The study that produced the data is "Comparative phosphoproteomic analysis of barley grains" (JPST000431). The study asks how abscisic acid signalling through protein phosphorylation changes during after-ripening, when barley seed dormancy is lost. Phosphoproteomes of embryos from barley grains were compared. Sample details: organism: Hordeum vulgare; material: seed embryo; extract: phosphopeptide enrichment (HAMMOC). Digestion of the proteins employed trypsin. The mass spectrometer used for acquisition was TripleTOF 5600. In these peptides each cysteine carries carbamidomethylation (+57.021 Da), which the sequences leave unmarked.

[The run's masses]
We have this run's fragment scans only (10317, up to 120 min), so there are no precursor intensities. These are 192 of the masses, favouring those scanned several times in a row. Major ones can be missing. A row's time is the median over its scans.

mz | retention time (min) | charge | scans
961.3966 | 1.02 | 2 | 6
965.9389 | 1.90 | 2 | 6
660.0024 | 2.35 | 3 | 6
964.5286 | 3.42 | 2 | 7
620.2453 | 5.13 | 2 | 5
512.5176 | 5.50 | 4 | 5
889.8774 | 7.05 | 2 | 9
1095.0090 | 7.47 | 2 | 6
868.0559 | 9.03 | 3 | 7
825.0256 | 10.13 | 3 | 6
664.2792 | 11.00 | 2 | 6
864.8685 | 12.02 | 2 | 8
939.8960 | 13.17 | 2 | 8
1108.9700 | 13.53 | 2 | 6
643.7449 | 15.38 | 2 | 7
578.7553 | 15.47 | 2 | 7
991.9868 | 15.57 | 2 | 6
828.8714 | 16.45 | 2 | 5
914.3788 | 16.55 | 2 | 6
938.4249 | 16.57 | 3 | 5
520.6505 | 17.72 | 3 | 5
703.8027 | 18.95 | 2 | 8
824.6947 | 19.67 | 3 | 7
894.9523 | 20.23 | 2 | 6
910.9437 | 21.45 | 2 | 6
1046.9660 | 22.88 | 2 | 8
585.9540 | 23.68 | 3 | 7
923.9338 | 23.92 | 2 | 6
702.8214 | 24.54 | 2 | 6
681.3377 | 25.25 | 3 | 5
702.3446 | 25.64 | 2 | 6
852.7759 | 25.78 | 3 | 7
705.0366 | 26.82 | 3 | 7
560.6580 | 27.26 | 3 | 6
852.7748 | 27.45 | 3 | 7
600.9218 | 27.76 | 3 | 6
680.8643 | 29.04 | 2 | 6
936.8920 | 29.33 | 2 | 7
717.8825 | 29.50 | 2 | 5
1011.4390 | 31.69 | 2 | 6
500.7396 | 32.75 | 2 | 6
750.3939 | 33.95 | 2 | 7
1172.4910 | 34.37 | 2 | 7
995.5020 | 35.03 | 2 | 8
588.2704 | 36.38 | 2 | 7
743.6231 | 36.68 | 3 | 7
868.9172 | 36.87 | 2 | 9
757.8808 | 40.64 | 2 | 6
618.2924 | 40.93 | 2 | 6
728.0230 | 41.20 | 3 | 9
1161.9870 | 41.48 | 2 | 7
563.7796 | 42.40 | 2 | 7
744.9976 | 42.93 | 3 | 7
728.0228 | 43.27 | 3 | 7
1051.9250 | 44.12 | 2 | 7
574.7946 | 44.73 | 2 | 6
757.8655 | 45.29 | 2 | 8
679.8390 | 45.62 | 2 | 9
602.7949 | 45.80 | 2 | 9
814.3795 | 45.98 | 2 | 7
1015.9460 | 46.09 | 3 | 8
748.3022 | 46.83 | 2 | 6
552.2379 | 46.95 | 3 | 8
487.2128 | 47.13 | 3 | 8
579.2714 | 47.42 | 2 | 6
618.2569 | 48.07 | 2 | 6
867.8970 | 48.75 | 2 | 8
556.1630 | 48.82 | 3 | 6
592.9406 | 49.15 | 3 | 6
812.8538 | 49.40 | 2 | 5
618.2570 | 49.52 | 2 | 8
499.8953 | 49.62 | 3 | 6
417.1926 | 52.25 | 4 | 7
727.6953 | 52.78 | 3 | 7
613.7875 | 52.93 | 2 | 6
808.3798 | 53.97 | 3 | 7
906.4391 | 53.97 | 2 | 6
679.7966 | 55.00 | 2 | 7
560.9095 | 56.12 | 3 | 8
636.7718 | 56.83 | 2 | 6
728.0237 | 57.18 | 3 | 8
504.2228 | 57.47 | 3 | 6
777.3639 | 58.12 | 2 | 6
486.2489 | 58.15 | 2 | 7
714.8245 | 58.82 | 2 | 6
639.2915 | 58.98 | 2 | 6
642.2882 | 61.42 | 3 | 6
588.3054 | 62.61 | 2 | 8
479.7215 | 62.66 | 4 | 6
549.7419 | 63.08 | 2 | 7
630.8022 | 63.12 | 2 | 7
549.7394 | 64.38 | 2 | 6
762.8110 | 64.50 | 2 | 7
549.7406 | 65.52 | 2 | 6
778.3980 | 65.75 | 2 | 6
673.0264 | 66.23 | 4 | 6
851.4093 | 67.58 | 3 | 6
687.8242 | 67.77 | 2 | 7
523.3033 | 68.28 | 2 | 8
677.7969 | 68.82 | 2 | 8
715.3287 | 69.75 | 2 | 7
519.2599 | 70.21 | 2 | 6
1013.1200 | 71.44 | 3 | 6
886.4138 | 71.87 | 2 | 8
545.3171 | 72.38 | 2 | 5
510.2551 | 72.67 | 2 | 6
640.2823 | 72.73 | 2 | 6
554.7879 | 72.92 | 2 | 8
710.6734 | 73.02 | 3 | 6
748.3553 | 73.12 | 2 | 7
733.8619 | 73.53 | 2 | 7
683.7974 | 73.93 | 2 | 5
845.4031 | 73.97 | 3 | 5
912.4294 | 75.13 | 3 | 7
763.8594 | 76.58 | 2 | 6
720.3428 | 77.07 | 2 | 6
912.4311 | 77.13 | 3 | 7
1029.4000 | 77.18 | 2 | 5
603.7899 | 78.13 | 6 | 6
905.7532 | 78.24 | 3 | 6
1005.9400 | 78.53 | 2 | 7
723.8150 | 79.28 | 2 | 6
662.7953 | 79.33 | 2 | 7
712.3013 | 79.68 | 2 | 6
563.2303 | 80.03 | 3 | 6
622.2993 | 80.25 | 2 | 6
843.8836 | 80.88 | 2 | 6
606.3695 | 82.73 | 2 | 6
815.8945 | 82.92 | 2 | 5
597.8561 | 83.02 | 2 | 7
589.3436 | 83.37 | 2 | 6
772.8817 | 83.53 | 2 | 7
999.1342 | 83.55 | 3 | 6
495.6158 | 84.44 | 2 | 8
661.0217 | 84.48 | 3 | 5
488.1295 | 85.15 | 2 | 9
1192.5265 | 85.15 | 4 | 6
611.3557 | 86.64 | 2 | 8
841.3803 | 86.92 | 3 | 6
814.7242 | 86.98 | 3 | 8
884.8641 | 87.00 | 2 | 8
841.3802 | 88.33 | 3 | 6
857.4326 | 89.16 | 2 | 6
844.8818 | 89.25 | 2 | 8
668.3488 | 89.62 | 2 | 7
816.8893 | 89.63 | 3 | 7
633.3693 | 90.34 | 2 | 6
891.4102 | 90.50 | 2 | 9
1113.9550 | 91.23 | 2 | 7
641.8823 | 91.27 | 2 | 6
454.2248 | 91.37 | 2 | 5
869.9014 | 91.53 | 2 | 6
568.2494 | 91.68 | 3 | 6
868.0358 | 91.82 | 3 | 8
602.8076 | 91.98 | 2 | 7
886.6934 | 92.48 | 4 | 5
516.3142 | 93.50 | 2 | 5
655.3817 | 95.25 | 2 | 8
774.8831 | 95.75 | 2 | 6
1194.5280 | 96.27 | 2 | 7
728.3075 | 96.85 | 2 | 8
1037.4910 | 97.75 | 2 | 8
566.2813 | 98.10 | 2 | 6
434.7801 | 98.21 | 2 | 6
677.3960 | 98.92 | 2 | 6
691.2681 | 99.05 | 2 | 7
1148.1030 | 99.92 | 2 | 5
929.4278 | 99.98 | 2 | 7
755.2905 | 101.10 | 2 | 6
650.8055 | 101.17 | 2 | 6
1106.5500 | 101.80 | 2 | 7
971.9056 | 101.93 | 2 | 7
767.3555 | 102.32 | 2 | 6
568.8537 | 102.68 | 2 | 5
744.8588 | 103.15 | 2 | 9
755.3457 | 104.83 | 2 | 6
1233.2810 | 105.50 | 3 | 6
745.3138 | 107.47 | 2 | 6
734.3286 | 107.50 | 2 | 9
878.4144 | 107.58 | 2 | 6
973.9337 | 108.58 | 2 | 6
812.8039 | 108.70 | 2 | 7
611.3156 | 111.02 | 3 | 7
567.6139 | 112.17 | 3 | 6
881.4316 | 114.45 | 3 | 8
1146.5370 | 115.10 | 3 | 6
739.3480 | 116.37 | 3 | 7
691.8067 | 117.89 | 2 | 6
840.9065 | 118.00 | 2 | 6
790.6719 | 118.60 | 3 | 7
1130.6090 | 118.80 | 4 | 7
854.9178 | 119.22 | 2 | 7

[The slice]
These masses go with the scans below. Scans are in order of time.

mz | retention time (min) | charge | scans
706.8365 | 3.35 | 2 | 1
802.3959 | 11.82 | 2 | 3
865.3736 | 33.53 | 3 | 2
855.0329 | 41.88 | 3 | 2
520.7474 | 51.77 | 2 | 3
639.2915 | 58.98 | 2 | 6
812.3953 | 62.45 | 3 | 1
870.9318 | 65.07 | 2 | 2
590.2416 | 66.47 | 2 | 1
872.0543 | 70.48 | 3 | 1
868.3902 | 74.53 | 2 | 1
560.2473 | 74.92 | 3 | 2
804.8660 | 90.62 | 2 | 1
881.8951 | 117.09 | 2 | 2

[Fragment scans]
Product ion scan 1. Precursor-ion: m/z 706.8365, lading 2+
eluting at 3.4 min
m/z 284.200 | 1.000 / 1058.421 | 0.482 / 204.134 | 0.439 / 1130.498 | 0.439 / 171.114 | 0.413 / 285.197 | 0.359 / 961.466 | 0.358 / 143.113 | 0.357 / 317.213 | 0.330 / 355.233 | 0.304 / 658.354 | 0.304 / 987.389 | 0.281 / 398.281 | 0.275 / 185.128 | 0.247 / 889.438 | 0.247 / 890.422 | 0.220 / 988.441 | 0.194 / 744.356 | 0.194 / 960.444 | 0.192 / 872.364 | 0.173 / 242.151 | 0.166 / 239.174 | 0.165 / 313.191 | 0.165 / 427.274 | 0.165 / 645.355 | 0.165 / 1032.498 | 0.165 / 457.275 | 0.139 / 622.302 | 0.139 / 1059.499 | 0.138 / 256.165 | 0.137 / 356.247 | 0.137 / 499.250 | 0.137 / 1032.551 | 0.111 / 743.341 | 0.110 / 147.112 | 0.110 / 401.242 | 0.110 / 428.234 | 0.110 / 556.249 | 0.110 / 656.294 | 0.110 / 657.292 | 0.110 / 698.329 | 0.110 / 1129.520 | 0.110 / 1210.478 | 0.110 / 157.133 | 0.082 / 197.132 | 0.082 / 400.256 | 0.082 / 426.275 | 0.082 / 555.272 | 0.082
Hits:
  GILAADESTGT[Phospho]IGK (90%)
  GILAADEST[Phospho]GTIGK (5%)
Same sequence; the site is what is uncertain.
Labelled peaks for the first candidate:
284.200  b3
1058.421  y10
204.134  y2
171.114  b2
317.213  y3
355.233  b4
987.389  y9
185.128  int LA
889.438  y9-H3PO4
960.444  y10-H3PO4
872.364  y8
645.355  y7-H3PO4
457.275  y5-H3PO4
256.165  int LAA
743.341  y7
147.112  y1
656.294  y6
698.329  precursor-NH3^2+
157.133  int LA-CO
400.256  y4-H3PO4
426.275  b5

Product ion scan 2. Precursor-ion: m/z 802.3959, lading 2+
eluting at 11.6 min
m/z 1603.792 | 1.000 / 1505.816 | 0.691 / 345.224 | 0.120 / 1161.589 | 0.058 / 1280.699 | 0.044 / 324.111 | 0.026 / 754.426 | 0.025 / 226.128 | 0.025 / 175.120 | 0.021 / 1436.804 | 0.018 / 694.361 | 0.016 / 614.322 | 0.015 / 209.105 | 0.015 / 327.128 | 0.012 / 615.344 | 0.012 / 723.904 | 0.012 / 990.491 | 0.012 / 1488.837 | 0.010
Hits:
  S[Phospho]RPIEEVVPGDGIR (90%)
Labelled peaks:
1603.792  precursor
345.224  y3
1161.589  b11-H3PO4
1280.699  y12
324.111  b2
226.128  b2-H3PO4
175.120  y1
1436.804  y13
694.361  b6-H3PO4
614.322  y6
990.491  b8

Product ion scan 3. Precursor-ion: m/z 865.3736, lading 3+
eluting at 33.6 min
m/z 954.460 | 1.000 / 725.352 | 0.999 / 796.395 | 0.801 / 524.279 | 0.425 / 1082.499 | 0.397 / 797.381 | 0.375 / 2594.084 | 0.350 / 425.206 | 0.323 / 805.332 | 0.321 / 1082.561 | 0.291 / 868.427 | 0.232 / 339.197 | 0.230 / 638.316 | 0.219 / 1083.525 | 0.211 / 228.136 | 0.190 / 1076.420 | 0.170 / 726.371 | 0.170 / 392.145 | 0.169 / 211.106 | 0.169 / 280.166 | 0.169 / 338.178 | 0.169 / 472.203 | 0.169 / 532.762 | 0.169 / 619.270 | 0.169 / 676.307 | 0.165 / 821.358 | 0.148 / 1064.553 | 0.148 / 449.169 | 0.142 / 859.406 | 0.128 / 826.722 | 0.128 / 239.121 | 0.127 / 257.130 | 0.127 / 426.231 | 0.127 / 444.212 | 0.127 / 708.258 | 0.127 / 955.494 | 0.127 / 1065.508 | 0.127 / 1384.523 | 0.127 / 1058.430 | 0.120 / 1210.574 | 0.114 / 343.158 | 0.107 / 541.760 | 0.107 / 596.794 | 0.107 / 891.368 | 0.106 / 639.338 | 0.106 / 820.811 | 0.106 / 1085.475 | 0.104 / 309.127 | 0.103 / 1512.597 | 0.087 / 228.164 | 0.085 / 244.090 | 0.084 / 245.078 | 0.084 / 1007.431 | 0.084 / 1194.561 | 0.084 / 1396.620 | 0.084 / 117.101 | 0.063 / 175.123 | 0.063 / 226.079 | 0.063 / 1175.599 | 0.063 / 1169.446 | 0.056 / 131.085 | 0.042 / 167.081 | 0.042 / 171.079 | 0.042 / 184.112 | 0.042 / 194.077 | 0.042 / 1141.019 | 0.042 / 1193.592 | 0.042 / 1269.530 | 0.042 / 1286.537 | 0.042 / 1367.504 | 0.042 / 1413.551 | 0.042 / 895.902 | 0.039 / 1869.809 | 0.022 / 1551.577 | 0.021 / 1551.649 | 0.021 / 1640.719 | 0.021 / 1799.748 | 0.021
Hits:
  VQDEFGEDSS[Phospho]PLQQSAASNVSYR (75%)
  VQDEFGEDS[Phospho]SPLQQSAASNVSYR (25%)
Same sequence; the site is what is uncertain.
Labelled peaks for the first candidate:
954.460  y9
725.352  y6
796.395  y7
524.279  y4
1082.499  y10
2594.084  precursor
425.206  y3
805.332  b7
638.316  y5
228.136  b2
1076.420  b10-H3PO4
392.145  int DEF
211.106  b2-NH3
338.178  y2
472.203  b4
532.762  y10-H2O^2+
619.270  b5
1065.508  y10-NH3
1384.523  b12
1210.574  y11
343.158  b3
541.760  y10^2+
596.794  y11-H2O^2+
1512.597  b13
244.090  int QD
1286.537  b12-H3PO4
1367.504  b12-NH3

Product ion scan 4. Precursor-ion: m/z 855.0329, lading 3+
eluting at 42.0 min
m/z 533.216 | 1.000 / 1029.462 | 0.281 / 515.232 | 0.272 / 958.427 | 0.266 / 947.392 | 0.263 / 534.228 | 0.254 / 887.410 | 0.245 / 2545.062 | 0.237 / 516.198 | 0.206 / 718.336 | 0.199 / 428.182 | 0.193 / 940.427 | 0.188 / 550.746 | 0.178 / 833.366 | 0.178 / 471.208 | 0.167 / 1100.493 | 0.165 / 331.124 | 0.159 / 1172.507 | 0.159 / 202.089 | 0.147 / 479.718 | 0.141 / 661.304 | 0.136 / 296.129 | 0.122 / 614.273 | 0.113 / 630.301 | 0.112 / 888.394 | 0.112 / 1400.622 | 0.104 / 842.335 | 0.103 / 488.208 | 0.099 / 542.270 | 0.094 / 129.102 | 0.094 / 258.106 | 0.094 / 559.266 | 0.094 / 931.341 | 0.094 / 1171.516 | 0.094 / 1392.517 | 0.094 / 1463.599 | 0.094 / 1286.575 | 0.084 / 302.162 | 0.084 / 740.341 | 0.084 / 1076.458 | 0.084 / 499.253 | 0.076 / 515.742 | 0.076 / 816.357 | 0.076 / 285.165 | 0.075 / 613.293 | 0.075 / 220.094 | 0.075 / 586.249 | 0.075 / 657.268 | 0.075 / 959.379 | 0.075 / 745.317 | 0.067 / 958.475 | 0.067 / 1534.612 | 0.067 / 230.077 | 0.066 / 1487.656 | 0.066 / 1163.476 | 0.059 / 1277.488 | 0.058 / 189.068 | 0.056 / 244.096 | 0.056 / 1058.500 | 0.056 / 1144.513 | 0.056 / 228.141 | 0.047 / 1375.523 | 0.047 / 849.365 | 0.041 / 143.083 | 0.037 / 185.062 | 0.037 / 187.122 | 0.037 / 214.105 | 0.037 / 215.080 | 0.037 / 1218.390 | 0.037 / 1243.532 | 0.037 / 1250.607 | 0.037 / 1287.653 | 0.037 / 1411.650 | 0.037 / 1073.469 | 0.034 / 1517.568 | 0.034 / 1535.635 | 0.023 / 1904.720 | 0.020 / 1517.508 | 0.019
Hits:
  MGLGEAADAAAAAADNSENDGKPSENS (99%)
Labelled peaks:
533.216  y5
1029.462  b12
958.427  b11
947.392  y9
887.410  b10
516.198  y5-NH3
718.336  y7
940.427  b11-H2O
833.366  y8
1100.493  b13
331.124  y3-H2O
1172.507  b25^2+
661.304  y6
630.301  b7
1400.622  b16
488.208  b5
1463.599  y14
1286.575  b15
1076.458  y10
816.357  b9
220.094  y2
745.317  b8
1534.612  y15
230.077  int DN
1487.656  b17
1163.476  y11
189.068  b2
1375.523  y13-NH3
849.365  precursor-NH3^3+
143.083  int AA

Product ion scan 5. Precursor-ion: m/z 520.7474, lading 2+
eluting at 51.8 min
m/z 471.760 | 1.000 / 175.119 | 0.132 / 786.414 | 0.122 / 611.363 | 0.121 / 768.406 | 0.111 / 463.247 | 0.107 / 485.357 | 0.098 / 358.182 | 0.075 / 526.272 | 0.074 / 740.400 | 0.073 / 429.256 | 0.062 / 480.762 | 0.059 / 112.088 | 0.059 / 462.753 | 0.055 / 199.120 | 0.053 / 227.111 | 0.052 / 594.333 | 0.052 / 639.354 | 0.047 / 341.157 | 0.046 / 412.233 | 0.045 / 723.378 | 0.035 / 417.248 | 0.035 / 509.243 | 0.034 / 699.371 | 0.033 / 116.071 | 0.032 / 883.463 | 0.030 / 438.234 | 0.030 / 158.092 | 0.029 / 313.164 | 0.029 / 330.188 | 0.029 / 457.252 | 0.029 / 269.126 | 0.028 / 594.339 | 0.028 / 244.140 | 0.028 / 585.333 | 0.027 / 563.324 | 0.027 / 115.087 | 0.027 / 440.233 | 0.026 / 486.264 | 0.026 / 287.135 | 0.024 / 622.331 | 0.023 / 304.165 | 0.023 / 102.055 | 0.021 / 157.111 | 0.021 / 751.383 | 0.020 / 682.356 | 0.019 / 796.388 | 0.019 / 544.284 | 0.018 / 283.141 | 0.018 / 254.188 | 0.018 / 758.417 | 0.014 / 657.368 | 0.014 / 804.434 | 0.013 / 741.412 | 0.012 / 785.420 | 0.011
Hits:
  RSNVS[Phospho]LER (99%)
Labelled peaks:
471.760  precursor-H3PO4^2+
175.119  y1
786.414  y7-H3PO4
768.406  b7-H3PO4
358.182  b3
526.272  b5-H3PO4
429.256  a4
112.088  Imm-R-NH3
227.111  b2-NH3
639.354  b6-H3PO4
341.157  b3-NH3
417.248  y3
699.371  y6-H3PO4
158.092  y1-NH3
330.188  a3
457.252  b4
244.140  b2
585.333  y5-H3PO4
486.264  y4-H3PO4
287.135  y2-NH3
304.165  y2
102.055  Imm-E

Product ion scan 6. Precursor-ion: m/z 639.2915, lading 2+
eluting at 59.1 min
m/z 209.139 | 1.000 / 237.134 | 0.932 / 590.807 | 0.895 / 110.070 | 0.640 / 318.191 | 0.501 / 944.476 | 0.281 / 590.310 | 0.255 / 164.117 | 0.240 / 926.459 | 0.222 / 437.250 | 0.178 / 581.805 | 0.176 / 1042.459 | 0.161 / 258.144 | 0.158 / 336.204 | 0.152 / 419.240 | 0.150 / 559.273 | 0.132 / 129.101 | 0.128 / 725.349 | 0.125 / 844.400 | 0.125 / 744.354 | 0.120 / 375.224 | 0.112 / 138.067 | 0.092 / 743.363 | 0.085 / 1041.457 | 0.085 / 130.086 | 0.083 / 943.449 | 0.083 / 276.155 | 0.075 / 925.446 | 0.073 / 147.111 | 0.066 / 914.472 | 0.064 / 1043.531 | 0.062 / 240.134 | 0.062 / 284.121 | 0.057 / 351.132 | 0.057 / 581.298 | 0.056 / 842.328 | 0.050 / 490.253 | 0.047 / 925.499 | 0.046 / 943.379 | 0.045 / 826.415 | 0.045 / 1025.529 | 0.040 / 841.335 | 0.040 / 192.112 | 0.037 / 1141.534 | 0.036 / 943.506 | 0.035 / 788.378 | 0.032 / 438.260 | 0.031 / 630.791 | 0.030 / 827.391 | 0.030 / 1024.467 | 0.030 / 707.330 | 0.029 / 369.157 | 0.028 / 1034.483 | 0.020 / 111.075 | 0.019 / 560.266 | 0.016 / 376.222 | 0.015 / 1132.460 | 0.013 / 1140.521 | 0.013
Hits:
  HVVTPSS[Phospho]DVEK (80%)
  HVVTPS[Phospho]SDVEK (15%)
Same sequence; the site is what is uncertain.
Labelled peaks for the first candidate:
209.139  a2
237.134  b2
110.070  Imm-H
318.191  b3-H2O
590.310  precursor-H3PO4^2+
437.250  b4
258.144  y2-H2O
336.204  b3
419.240  b4-H2O
559.273  y5-H3PO4
129.101  y1-H2O
844.400  y8-H3PO4
375.224  y3
743.363  y7-H3PO4
1041.457  y9
130.086  y1-NH3
276.155  y2
147.111  y1
490.253  y4
841.335  y7
111.075  Imm-H isotope
1140.521  y10

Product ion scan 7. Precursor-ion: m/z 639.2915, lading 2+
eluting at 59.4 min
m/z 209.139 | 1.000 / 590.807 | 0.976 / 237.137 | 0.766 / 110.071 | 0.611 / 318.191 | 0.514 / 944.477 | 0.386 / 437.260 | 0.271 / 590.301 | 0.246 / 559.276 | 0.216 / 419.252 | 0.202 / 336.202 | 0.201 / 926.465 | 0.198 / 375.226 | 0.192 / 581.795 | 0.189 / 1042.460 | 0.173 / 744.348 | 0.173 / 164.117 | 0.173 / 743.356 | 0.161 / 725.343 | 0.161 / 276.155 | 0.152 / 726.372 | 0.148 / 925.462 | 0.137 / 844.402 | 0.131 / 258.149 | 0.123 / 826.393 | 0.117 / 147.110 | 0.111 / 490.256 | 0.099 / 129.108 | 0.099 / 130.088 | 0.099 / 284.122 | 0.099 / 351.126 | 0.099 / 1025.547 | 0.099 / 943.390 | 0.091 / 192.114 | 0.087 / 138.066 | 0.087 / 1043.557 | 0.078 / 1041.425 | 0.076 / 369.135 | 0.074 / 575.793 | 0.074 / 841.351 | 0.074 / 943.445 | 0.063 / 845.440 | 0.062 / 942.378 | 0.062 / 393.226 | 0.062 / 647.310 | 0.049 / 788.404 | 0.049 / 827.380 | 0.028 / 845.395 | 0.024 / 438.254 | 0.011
Hits:
  HVVTPSS[Phospho]DVEK (55%)
  HVVT[Phospho]PSSDVEK (20%)
  HVVTPS[Phospho]SDVEK (20%)
Same sequence; the site is what is uncertain.
Labelled peaks for the first candidate:
209.139  a2
237.137  b2
110.071  Imm-H
318.191  b3-H2O
590.301  precursor-H3PO4^2+
559.276  y5-H3PO4
336.202  b3
375.226  y3
743.356  y7-H3PO4
276.155  y2
844.402  y8-H3PO4
258.149  y2-H2O
147.110  y1
490.256  y4
130.088  y1-NH3
942.378  y8

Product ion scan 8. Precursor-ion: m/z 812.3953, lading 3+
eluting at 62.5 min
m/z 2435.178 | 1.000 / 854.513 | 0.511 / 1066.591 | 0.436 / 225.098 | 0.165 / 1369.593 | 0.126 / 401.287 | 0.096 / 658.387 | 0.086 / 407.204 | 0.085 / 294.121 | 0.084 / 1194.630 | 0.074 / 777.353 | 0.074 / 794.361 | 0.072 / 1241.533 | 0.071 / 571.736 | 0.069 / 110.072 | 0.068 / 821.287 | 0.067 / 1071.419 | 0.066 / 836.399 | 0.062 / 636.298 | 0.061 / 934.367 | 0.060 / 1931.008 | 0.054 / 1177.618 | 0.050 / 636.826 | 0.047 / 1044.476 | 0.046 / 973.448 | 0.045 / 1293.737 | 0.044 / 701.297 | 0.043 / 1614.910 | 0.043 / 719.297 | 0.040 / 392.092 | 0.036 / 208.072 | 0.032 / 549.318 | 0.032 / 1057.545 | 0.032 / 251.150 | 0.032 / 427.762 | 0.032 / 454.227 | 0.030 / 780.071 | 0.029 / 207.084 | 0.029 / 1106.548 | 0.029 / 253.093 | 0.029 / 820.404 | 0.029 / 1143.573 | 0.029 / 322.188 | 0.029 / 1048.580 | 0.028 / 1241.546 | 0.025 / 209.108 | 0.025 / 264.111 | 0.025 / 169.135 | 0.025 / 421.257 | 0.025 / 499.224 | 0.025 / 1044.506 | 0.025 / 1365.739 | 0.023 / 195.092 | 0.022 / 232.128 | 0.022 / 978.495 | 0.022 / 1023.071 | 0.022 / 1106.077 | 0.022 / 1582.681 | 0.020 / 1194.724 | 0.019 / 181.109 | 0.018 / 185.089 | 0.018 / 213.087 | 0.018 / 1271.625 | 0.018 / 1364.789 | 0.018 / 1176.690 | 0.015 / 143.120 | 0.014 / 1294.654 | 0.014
Hits:
  SHS[Phospho]ISNDLHAVQPDPVAADILR (95%)
Labelled peaks:
2435.178  precursor
854.513  y8
1066.591  y10
225.098  b2
1369.593  b12
401.287  y3
658.387  y6
407.204  b4-H3PO4
294.121  b3-H3PO4
1194.630  y11
1241.533  b11
571.736  b10^2+
110.072  Imm-H
821.287  b7
1071.419  b9
836.399  b8-H3PO4
636.298  b12-H3PO4^2+
934.367  b8
1931.008  y18
1177.618  y11-NH3
1044.476  b10-H3PO4
973.448  b9-H3PO4
1293.737  y12
1614.910  y15
392.092  b3
251.150  int LH
427.762  y8^2+
454.227  int PVAAD
207.084  b2-H2O
253.093  b4^2+
1143.573  b11-H3PO4
322.188  int LHA
1048.580  y10-H2O
421.257  int LHAV
213.087  int PD
1271.625  b12-H3PO4

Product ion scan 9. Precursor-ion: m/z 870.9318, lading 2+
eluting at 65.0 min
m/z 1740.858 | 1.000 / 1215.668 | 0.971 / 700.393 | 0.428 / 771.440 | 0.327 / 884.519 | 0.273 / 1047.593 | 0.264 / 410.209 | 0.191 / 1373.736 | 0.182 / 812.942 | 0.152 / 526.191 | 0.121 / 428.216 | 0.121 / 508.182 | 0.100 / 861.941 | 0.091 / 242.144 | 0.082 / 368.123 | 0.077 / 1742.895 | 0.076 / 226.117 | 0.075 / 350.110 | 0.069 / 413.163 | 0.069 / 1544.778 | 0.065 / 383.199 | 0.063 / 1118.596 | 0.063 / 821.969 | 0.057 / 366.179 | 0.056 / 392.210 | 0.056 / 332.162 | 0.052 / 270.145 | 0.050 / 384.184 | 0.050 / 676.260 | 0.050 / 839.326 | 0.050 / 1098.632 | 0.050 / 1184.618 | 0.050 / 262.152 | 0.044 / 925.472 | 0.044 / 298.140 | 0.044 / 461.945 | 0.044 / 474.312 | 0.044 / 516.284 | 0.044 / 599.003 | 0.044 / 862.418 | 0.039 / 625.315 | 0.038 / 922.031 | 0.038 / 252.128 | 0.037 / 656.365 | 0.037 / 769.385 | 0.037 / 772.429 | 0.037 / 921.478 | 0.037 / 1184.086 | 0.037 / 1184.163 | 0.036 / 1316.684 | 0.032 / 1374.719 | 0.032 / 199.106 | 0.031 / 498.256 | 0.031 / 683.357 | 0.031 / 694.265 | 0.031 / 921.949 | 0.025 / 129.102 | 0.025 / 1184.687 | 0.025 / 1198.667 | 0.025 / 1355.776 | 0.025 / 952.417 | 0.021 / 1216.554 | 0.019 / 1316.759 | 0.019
Hits:
  S[Phospho]TVGTPAYIAPEVLSR (80%)
  ST[Phospho]VGTPAYIAPEVLSR (15%)
Same sequence; the site is what is uncertain.
Labelled peaks for the first candidate:
1740.858  precursor
1215.668  y11
700.393  y6
771.440  y7
884.519  y8
1047.593  y9
1373.736  y13
526.191  b5
428.216  b5-H3PO4
508.182  b5-H2O
861.941  precursor-H2O^2+
368.123  b3
350.110  b3-H2O
332.162  int PAY
270.145  b3-H3PO4
676.260  b7-H2O
839.326  b8-H2O
262.152  y2
298.140  int APE
474.312  y4
516.284  int PAYIA
862.418  precursor-NH3^2+
199.106  int TP
1198.667  y11-NH3
952.417  b9-H2O

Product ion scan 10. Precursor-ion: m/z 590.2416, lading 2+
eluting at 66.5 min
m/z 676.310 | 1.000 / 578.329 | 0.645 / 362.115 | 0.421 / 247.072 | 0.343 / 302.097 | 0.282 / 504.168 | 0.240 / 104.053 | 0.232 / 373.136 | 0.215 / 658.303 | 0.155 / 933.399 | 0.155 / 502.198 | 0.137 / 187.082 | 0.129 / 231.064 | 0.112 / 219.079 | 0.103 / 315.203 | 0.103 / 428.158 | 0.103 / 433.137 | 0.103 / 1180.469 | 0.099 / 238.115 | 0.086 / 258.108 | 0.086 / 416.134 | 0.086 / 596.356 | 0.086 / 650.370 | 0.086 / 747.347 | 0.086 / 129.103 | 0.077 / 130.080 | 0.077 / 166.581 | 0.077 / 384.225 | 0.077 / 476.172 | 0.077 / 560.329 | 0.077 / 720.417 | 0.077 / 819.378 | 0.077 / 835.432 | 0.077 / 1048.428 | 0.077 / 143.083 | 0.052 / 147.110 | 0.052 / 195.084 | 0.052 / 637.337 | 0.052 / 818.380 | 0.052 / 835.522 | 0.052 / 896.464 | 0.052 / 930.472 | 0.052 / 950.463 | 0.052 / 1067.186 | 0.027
Hits:
  MDDAAPPS[Phospho]PAK (99%)
Labelled peaks:
676.310  y6
578.329  y6-H3PO4
247.072  b2
302.097  int DDA
504.168  b5
104.053  Imm-M
373.136  int DDAA
658.303  y6-H2O
933.399  y9
219.079  a2
315.203  y3
433.137  b4
258.108  int DAA
747.347  y7
129.103  y1-H2O
384.225  y4-H3PO4
720.417  y8-H3PO4
835.432  y9-H3PO4
1048.428  y10
818.380  y8
950.463  y10-H3PO4

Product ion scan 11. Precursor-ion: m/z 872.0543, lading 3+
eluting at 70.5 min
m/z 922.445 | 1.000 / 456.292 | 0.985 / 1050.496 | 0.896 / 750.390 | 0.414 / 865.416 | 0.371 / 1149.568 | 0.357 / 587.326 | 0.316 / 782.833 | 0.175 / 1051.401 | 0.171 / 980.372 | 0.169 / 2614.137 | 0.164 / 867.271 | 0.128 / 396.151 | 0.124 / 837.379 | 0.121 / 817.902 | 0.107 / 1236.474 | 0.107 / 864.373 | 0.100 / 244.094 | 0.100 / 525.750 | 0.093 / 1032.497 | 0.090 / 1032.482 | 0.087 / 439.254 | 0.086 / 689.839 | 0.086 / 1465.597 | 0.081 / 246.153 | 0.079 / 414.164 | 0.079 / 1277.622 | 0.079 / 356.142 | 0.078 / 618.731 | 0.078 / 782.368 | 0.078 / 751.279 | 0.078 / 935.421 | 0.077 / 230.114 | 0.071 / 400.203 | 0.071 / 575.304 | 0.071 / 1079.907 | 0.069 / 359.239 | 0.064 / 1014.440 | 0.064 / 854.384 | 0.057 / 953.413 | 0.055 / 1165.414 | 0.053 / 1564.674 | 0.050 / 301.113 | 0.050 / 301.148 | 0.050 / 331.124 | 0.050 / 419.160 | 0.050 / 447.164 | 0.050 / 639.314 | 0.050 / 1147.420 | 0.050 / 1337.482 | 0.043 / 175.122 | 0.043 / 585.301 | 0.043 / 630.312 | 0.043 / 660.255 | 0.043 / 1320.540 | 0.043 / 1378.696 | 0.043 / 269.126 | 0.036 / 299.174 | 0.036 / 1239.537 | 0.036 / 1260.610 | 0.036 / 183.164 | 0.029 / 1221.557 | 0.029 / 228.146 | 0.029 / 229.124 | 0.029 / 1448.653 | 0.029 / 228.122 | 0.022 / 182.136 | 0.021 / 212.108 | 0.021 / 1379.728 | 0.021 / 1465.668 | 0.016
Hits:
  AGDST[Phospho]PEELANATQVQGDYMPIAR (95%)
Labelled peaks:
922.445  y8
456.292  y4
1050.496  y9
750.390  y6
865.416  y7
1149.568  y10
587.326  y5
1051.401  b10
980.372  b9
2614.137  precursor
867.271  b8
817.902  y15^2+
1236.474  b12
244.094  b3
525.750  y9^2+
1032.497  y9-H2O
689.839  y12^2+
1465.597  b14
246.153  y2
414.164  b5-H3PO4
1277.622  y11
356.142  int PEE
782.368  y14^2+
230.114  int TQ
359.239  y3
953.413  b10-H3PO4
1564.674  b15
301.113  int QGD
301.148  int ATQ
331.124  b4
639.314  y11^2+
1147.420  b11-H2O
175.122  y1
630.312  y11-H2O^2+
1378.696  y12
1239.537  b13-H3PO4
1260.610  y11-NH3
228.146  y2-H2O

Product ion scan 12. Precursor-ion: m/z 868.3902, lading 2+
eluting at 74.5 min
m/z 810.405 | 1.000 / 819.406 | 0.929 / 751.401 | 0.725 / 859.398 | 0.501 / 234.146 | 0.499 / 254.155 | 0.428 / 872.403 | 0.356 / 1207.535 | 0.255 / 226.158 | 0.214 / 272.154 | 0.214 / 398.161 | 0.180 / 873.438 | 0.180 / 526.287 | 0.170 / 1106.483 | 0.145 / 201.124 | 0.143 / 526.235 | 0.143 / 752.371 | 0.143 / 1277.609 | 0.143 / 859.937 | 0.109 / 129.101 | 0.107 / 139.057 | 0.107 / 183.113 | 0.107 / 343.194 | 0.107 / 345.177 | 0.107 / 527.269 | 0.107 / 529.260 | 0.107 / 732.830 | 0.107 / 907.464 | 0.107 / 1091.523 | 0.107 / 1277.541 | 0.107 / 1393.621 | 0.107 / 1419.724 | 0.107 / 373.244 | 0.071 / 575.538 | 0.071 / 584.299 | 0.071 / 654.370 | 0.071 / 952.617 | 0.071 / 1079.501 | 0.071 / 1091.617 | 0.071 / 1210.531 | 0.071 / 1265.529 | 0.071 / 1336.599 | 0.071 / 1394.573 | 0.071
Hits:
  LSAAGETTSS[Phospho]PKYESK (90%)
  LSAAGETTS[Phospho]SPKYESK (10%)
Same sequence; the site is what is uncertain.
Labelled peaks for the first candidate:
819.406  precursor-H3PO4^2+
751.401  y6
859.398  precursor-H2O^2+
234.146  y2
254.155  b3-H2O
1207.535  y10
1106.483  y9
201.124  b2
129.101  y1-H2O
183.113  b2-H2O
343.194  b4
345.177  y3-H2O
529.260  b6
732.830  y13^2+
907.464  y8-H3PO4
1210.531  b12

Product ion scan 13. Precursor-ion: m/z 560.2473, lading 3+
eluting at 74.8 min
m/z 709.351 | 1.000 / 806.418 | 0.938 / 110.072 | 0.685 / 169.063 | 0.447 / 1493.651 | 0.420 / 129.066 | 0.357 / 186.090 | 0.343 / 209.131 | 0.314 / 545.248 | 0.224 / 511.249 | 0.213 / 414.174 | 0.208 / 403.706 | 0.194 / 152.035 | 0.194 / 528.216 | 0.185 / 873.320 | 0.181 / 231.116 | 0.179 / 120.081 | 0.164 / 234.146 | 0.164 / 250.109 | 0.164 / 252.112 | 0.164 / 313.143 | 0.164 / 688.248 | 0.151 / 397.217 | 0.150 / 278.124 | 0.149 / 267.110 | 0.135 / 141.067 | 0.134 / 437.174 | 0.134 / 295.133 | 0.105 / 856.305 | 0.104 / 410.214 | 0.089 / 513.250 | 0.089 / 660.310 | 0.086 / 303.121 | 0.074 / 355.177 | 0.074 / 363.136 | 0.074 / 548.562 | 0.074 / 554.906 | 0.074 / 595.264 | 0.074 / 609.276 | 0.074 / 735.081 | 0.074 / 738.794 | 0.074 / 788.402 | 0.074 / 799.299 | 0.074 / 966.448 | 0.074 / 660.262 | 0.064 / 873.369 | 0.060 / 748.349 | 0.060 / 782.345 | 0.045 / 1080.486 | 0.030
Hits:
  GQFEHNCPPTNYSK (99%)
Labelled peaks:
709.351  y6
806.418  y7
110.072  Imm-H
169.063  b2-NH3
1493.651  y12
186.090  b2
511.249  y4
403.706  y7^2+
873.320  b7
120.081  Imm-F
234.146  y2
252.112  int HN
267.110  int EH
437.174  b7^2+
856.305  b7-NH3
355.177  y6^2+
595.264  y5-NH3
609.276  y10^2+
788.402  y7-H2O
966.448  y8
1080.486  y9

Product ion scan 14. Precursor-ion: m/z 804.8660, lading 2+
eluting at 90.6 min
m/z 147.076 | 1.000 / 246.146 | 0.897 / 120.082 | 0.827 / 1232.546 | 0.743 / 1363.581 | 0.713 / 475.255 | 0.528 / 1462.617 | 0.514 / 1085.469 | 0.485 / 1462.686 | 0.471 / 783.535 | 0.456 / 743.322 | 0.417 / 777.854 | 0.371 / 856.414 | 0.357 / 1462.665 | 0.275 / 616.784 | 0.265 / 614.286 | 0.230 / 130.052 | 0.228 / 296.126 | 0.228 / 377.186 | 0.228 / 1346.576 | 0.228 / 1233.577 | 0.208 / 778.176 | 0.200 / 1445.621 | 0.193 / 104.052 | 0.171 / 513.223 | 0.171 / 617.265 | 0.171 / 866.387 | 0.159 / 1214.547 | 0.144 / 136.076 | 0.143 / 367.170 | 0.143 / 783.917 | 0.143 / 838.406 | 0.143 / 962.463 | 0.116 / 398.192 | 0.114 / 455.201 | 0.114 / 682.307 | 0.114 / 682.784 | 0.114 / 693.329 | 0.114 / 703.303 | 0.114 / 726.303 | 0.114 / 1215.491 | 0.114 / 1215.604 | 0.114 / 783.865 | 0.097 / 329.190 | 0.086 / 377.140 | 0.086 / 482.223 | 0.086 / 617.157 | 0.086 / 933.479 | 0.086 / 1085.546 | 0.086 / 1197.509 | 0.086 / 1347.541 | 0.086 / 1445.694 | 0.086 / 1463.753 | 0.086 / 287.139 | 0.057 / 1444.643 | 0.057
Hits:
  DPTAQTELDNFMVQ (70%)
  DPTAQTEIDNFMVQ (30%)
Mass alone cannot separate the I and L versions.
Labelled peaks for the first candidate:
147.076  y1
246.146  y2
120.082  Imm-F
1232.546  b11
1363.581  b12
1085.469  b10
743.322  b7
856.414  b8
1462.665  b13
614.286  b6
130.052  y1-NH3
296.126  b3-H2O
377.186  y3
1346.576  b12-NH3
1445.621  b13-NH3
104.052  Imm-M
513.223  b5
1214.547  b11-H2O
838.406  b8-H2O
726.303  b7-NH3
1444.643  b13-H2O

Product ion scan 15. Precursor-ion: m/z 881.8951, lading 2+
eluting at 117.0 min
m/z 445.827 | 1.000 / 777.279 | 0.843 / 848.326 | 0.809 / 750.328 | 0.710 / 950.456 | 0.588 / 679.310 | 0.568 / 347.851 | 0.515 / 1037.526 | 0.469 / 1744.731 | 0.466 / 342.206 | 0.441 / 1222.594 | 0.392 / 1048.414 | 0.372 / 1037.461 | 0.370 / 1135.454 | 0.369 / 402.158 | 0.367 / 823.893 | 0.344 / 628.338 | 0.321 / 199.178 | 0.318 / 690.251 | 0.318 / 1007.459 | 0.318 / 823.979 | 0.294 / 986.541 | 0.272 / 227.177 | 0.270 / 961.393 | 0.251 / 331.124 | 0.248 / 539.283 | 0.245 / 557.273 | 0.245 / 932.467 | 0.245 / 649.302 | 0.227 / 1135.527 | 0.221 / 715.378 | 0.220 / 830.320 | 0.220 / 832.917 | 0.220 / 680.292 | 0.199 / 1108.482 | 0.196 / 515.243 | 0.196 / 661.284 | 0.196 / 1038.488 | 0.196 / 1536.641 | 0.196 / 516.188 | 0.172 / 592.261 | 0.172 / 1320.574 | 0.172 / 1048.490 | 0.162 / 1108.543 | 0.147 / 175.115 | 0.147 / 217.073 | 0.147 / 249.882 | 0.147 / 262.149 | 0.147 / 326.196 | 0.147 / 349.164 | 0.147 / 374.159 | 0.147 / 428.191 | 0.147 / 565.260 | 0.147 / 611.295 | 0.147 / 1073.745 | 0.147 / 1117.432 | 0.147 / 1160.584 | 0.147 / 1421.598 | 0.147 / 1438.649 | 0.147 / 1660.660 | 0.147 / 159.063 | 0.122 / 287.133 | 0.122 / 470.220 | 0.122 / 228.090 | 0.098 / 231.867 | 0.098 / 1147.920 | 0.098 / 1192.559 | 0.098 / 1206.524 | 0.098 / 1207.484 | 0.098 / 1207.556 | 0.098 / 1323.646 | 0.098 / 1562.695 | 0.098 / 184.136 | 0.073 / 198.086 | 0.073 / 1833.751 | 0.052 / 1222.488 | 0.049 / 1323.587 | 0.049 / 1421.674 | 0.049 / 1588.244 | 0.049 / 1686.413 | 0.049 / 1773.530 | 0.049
Hits:
  LLDTNASSLASSSSS[Phospho]SR (35%)
  LLDTNASSLASSSS[Phospho]SSR (30%)
  LLDTNASSLASSSSSS[Phospho]R (20%)
  LLDTNASSLASSS[Phospho]SSSR (5%)
Same sequence; the site is what is uncertain.
Labelled peaks for the first candidate:
777.279  y7
848.326  y8
750.328  y8-H3PO4
950.456  y10-H3PO4
679.310  y7-H3PO4
342.206  b3
1222.594  y13-H3PO4
1048.414  y10
1135.454  y11
628.338  b6
199.178  a2
690.251  y6
227.177  b2
961.393  y9
331.124  int DTN
539.283  b5-H2O
715.378  b7
830.320  y8-H2O
832.917  precursor-H3PO4^2+
1536.641  y15
516.188  y4
592.261  y6-H3PO4
1320.574  y13
1108.543  y12-H3PO4
175.115  y1
262.149  y2
611.295  b6-NH3
1117.432  y11-H2O
1160.584  b12
1421.598  y14
1438.649  y15-H3PO4
1206.524  y12
1323.587  y14-H3PO4

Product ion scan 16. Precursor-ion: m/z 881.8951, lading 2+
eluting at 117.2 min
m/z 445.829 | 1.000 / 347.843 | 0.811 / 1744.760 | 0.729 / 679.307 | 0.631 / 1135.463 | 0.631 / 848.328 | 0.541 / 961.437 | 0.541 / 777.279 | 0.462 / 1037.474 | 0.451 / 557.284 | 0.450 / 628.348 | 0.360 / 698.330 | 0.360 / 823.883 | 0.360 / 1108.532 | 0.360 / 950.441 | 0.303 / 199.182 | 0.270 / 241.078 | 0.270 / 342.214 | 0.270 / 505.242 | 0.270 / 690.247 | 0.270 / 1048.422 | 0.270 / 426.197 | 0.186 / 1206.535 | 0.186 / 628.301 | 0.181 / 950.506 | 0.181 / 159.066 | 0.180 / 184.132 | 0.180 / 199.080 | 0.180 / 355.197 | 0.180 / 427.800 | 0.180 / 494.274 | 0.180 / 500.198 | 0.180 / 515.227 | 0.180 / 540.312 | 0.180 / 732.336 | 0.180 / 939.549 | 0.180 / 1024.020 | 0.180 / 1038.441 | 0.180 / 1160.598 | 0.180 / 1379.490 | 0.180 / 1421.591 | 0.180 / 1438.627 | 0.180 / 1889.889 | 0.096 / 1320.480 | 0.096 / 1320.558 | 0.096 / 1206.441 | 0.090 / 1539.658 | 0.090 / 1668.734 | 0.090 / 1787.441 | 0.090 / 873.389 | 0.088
Hits:
  LLDTNASSLASSSSS[Phospho]SR (35%)
  LLDTNASSLASSSSSS[Phospho]R (30%)
  LLDTNASSLASSSS[Phospho]SSR (20%)
  LLDTNASSLASSS[Phospho]SSSR (10%)
Same sequence; the site is what is uncertain.
Labelled peaks for the first candidate:
679.307  y7-H3PO4
1135.463  y11
848.328  y8
777.279  y7
1037.474  y11-H3PO4
557.284  b5
698.330  b7-NH3
1108.532  y12-H3PO4
950.441  y10-H3PO4
199.182  a2
505.242  y5-H3PO4
690.247  y6
1048.422  y10
1160.598  b12
1421.591  y14
1438.627  y15-H3PO4
1320.558  y13
873.389  precursor-NH3^2+

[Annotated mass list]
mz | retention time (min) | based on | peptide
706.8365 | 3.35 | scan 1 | GILAADESTGT[Phospho]IGK (site uncertain)
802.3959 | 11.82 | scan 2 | S[Phospho]RPIEEVVPGDGIR
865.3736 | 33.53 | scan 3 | VQDEFGEDSS[Phospho]PLQQSAASNVSYR (site uncertain)
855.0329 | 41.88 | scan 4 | MGLGEAADAAAAAADNSENDGKPSENS
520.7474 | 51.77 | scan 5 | RSNVS[Phospho]LER
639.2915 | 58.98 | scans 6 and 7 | HVVTPSS[Phospho]DVEK (site uncertain)
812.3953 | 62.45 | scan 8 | SHS[Phospho]ISNDLHAVQPDPVAADILR
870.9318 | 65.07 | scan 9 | S[Phospho]TVGTPAYIAPEVLSR (site uncertain)
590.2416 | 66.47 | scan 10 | MDDAAPPS[Phospho]PAK
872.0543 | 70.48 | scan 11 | AGDST[Phospho]PEELANATQVQGDYMPIAR
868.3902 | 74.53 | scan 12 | LSAAGETTSS[Phospho]PKYESK (site uncertain)
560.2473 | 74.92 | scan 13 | GQFEHNCPPTNYSK
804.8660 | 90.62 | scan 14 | DPTAQTELDNFMVQ (I or L uncertain)
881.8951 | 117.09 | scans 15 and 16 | LLDTNASSLASSSSS[Phospho]SR (site uncertain)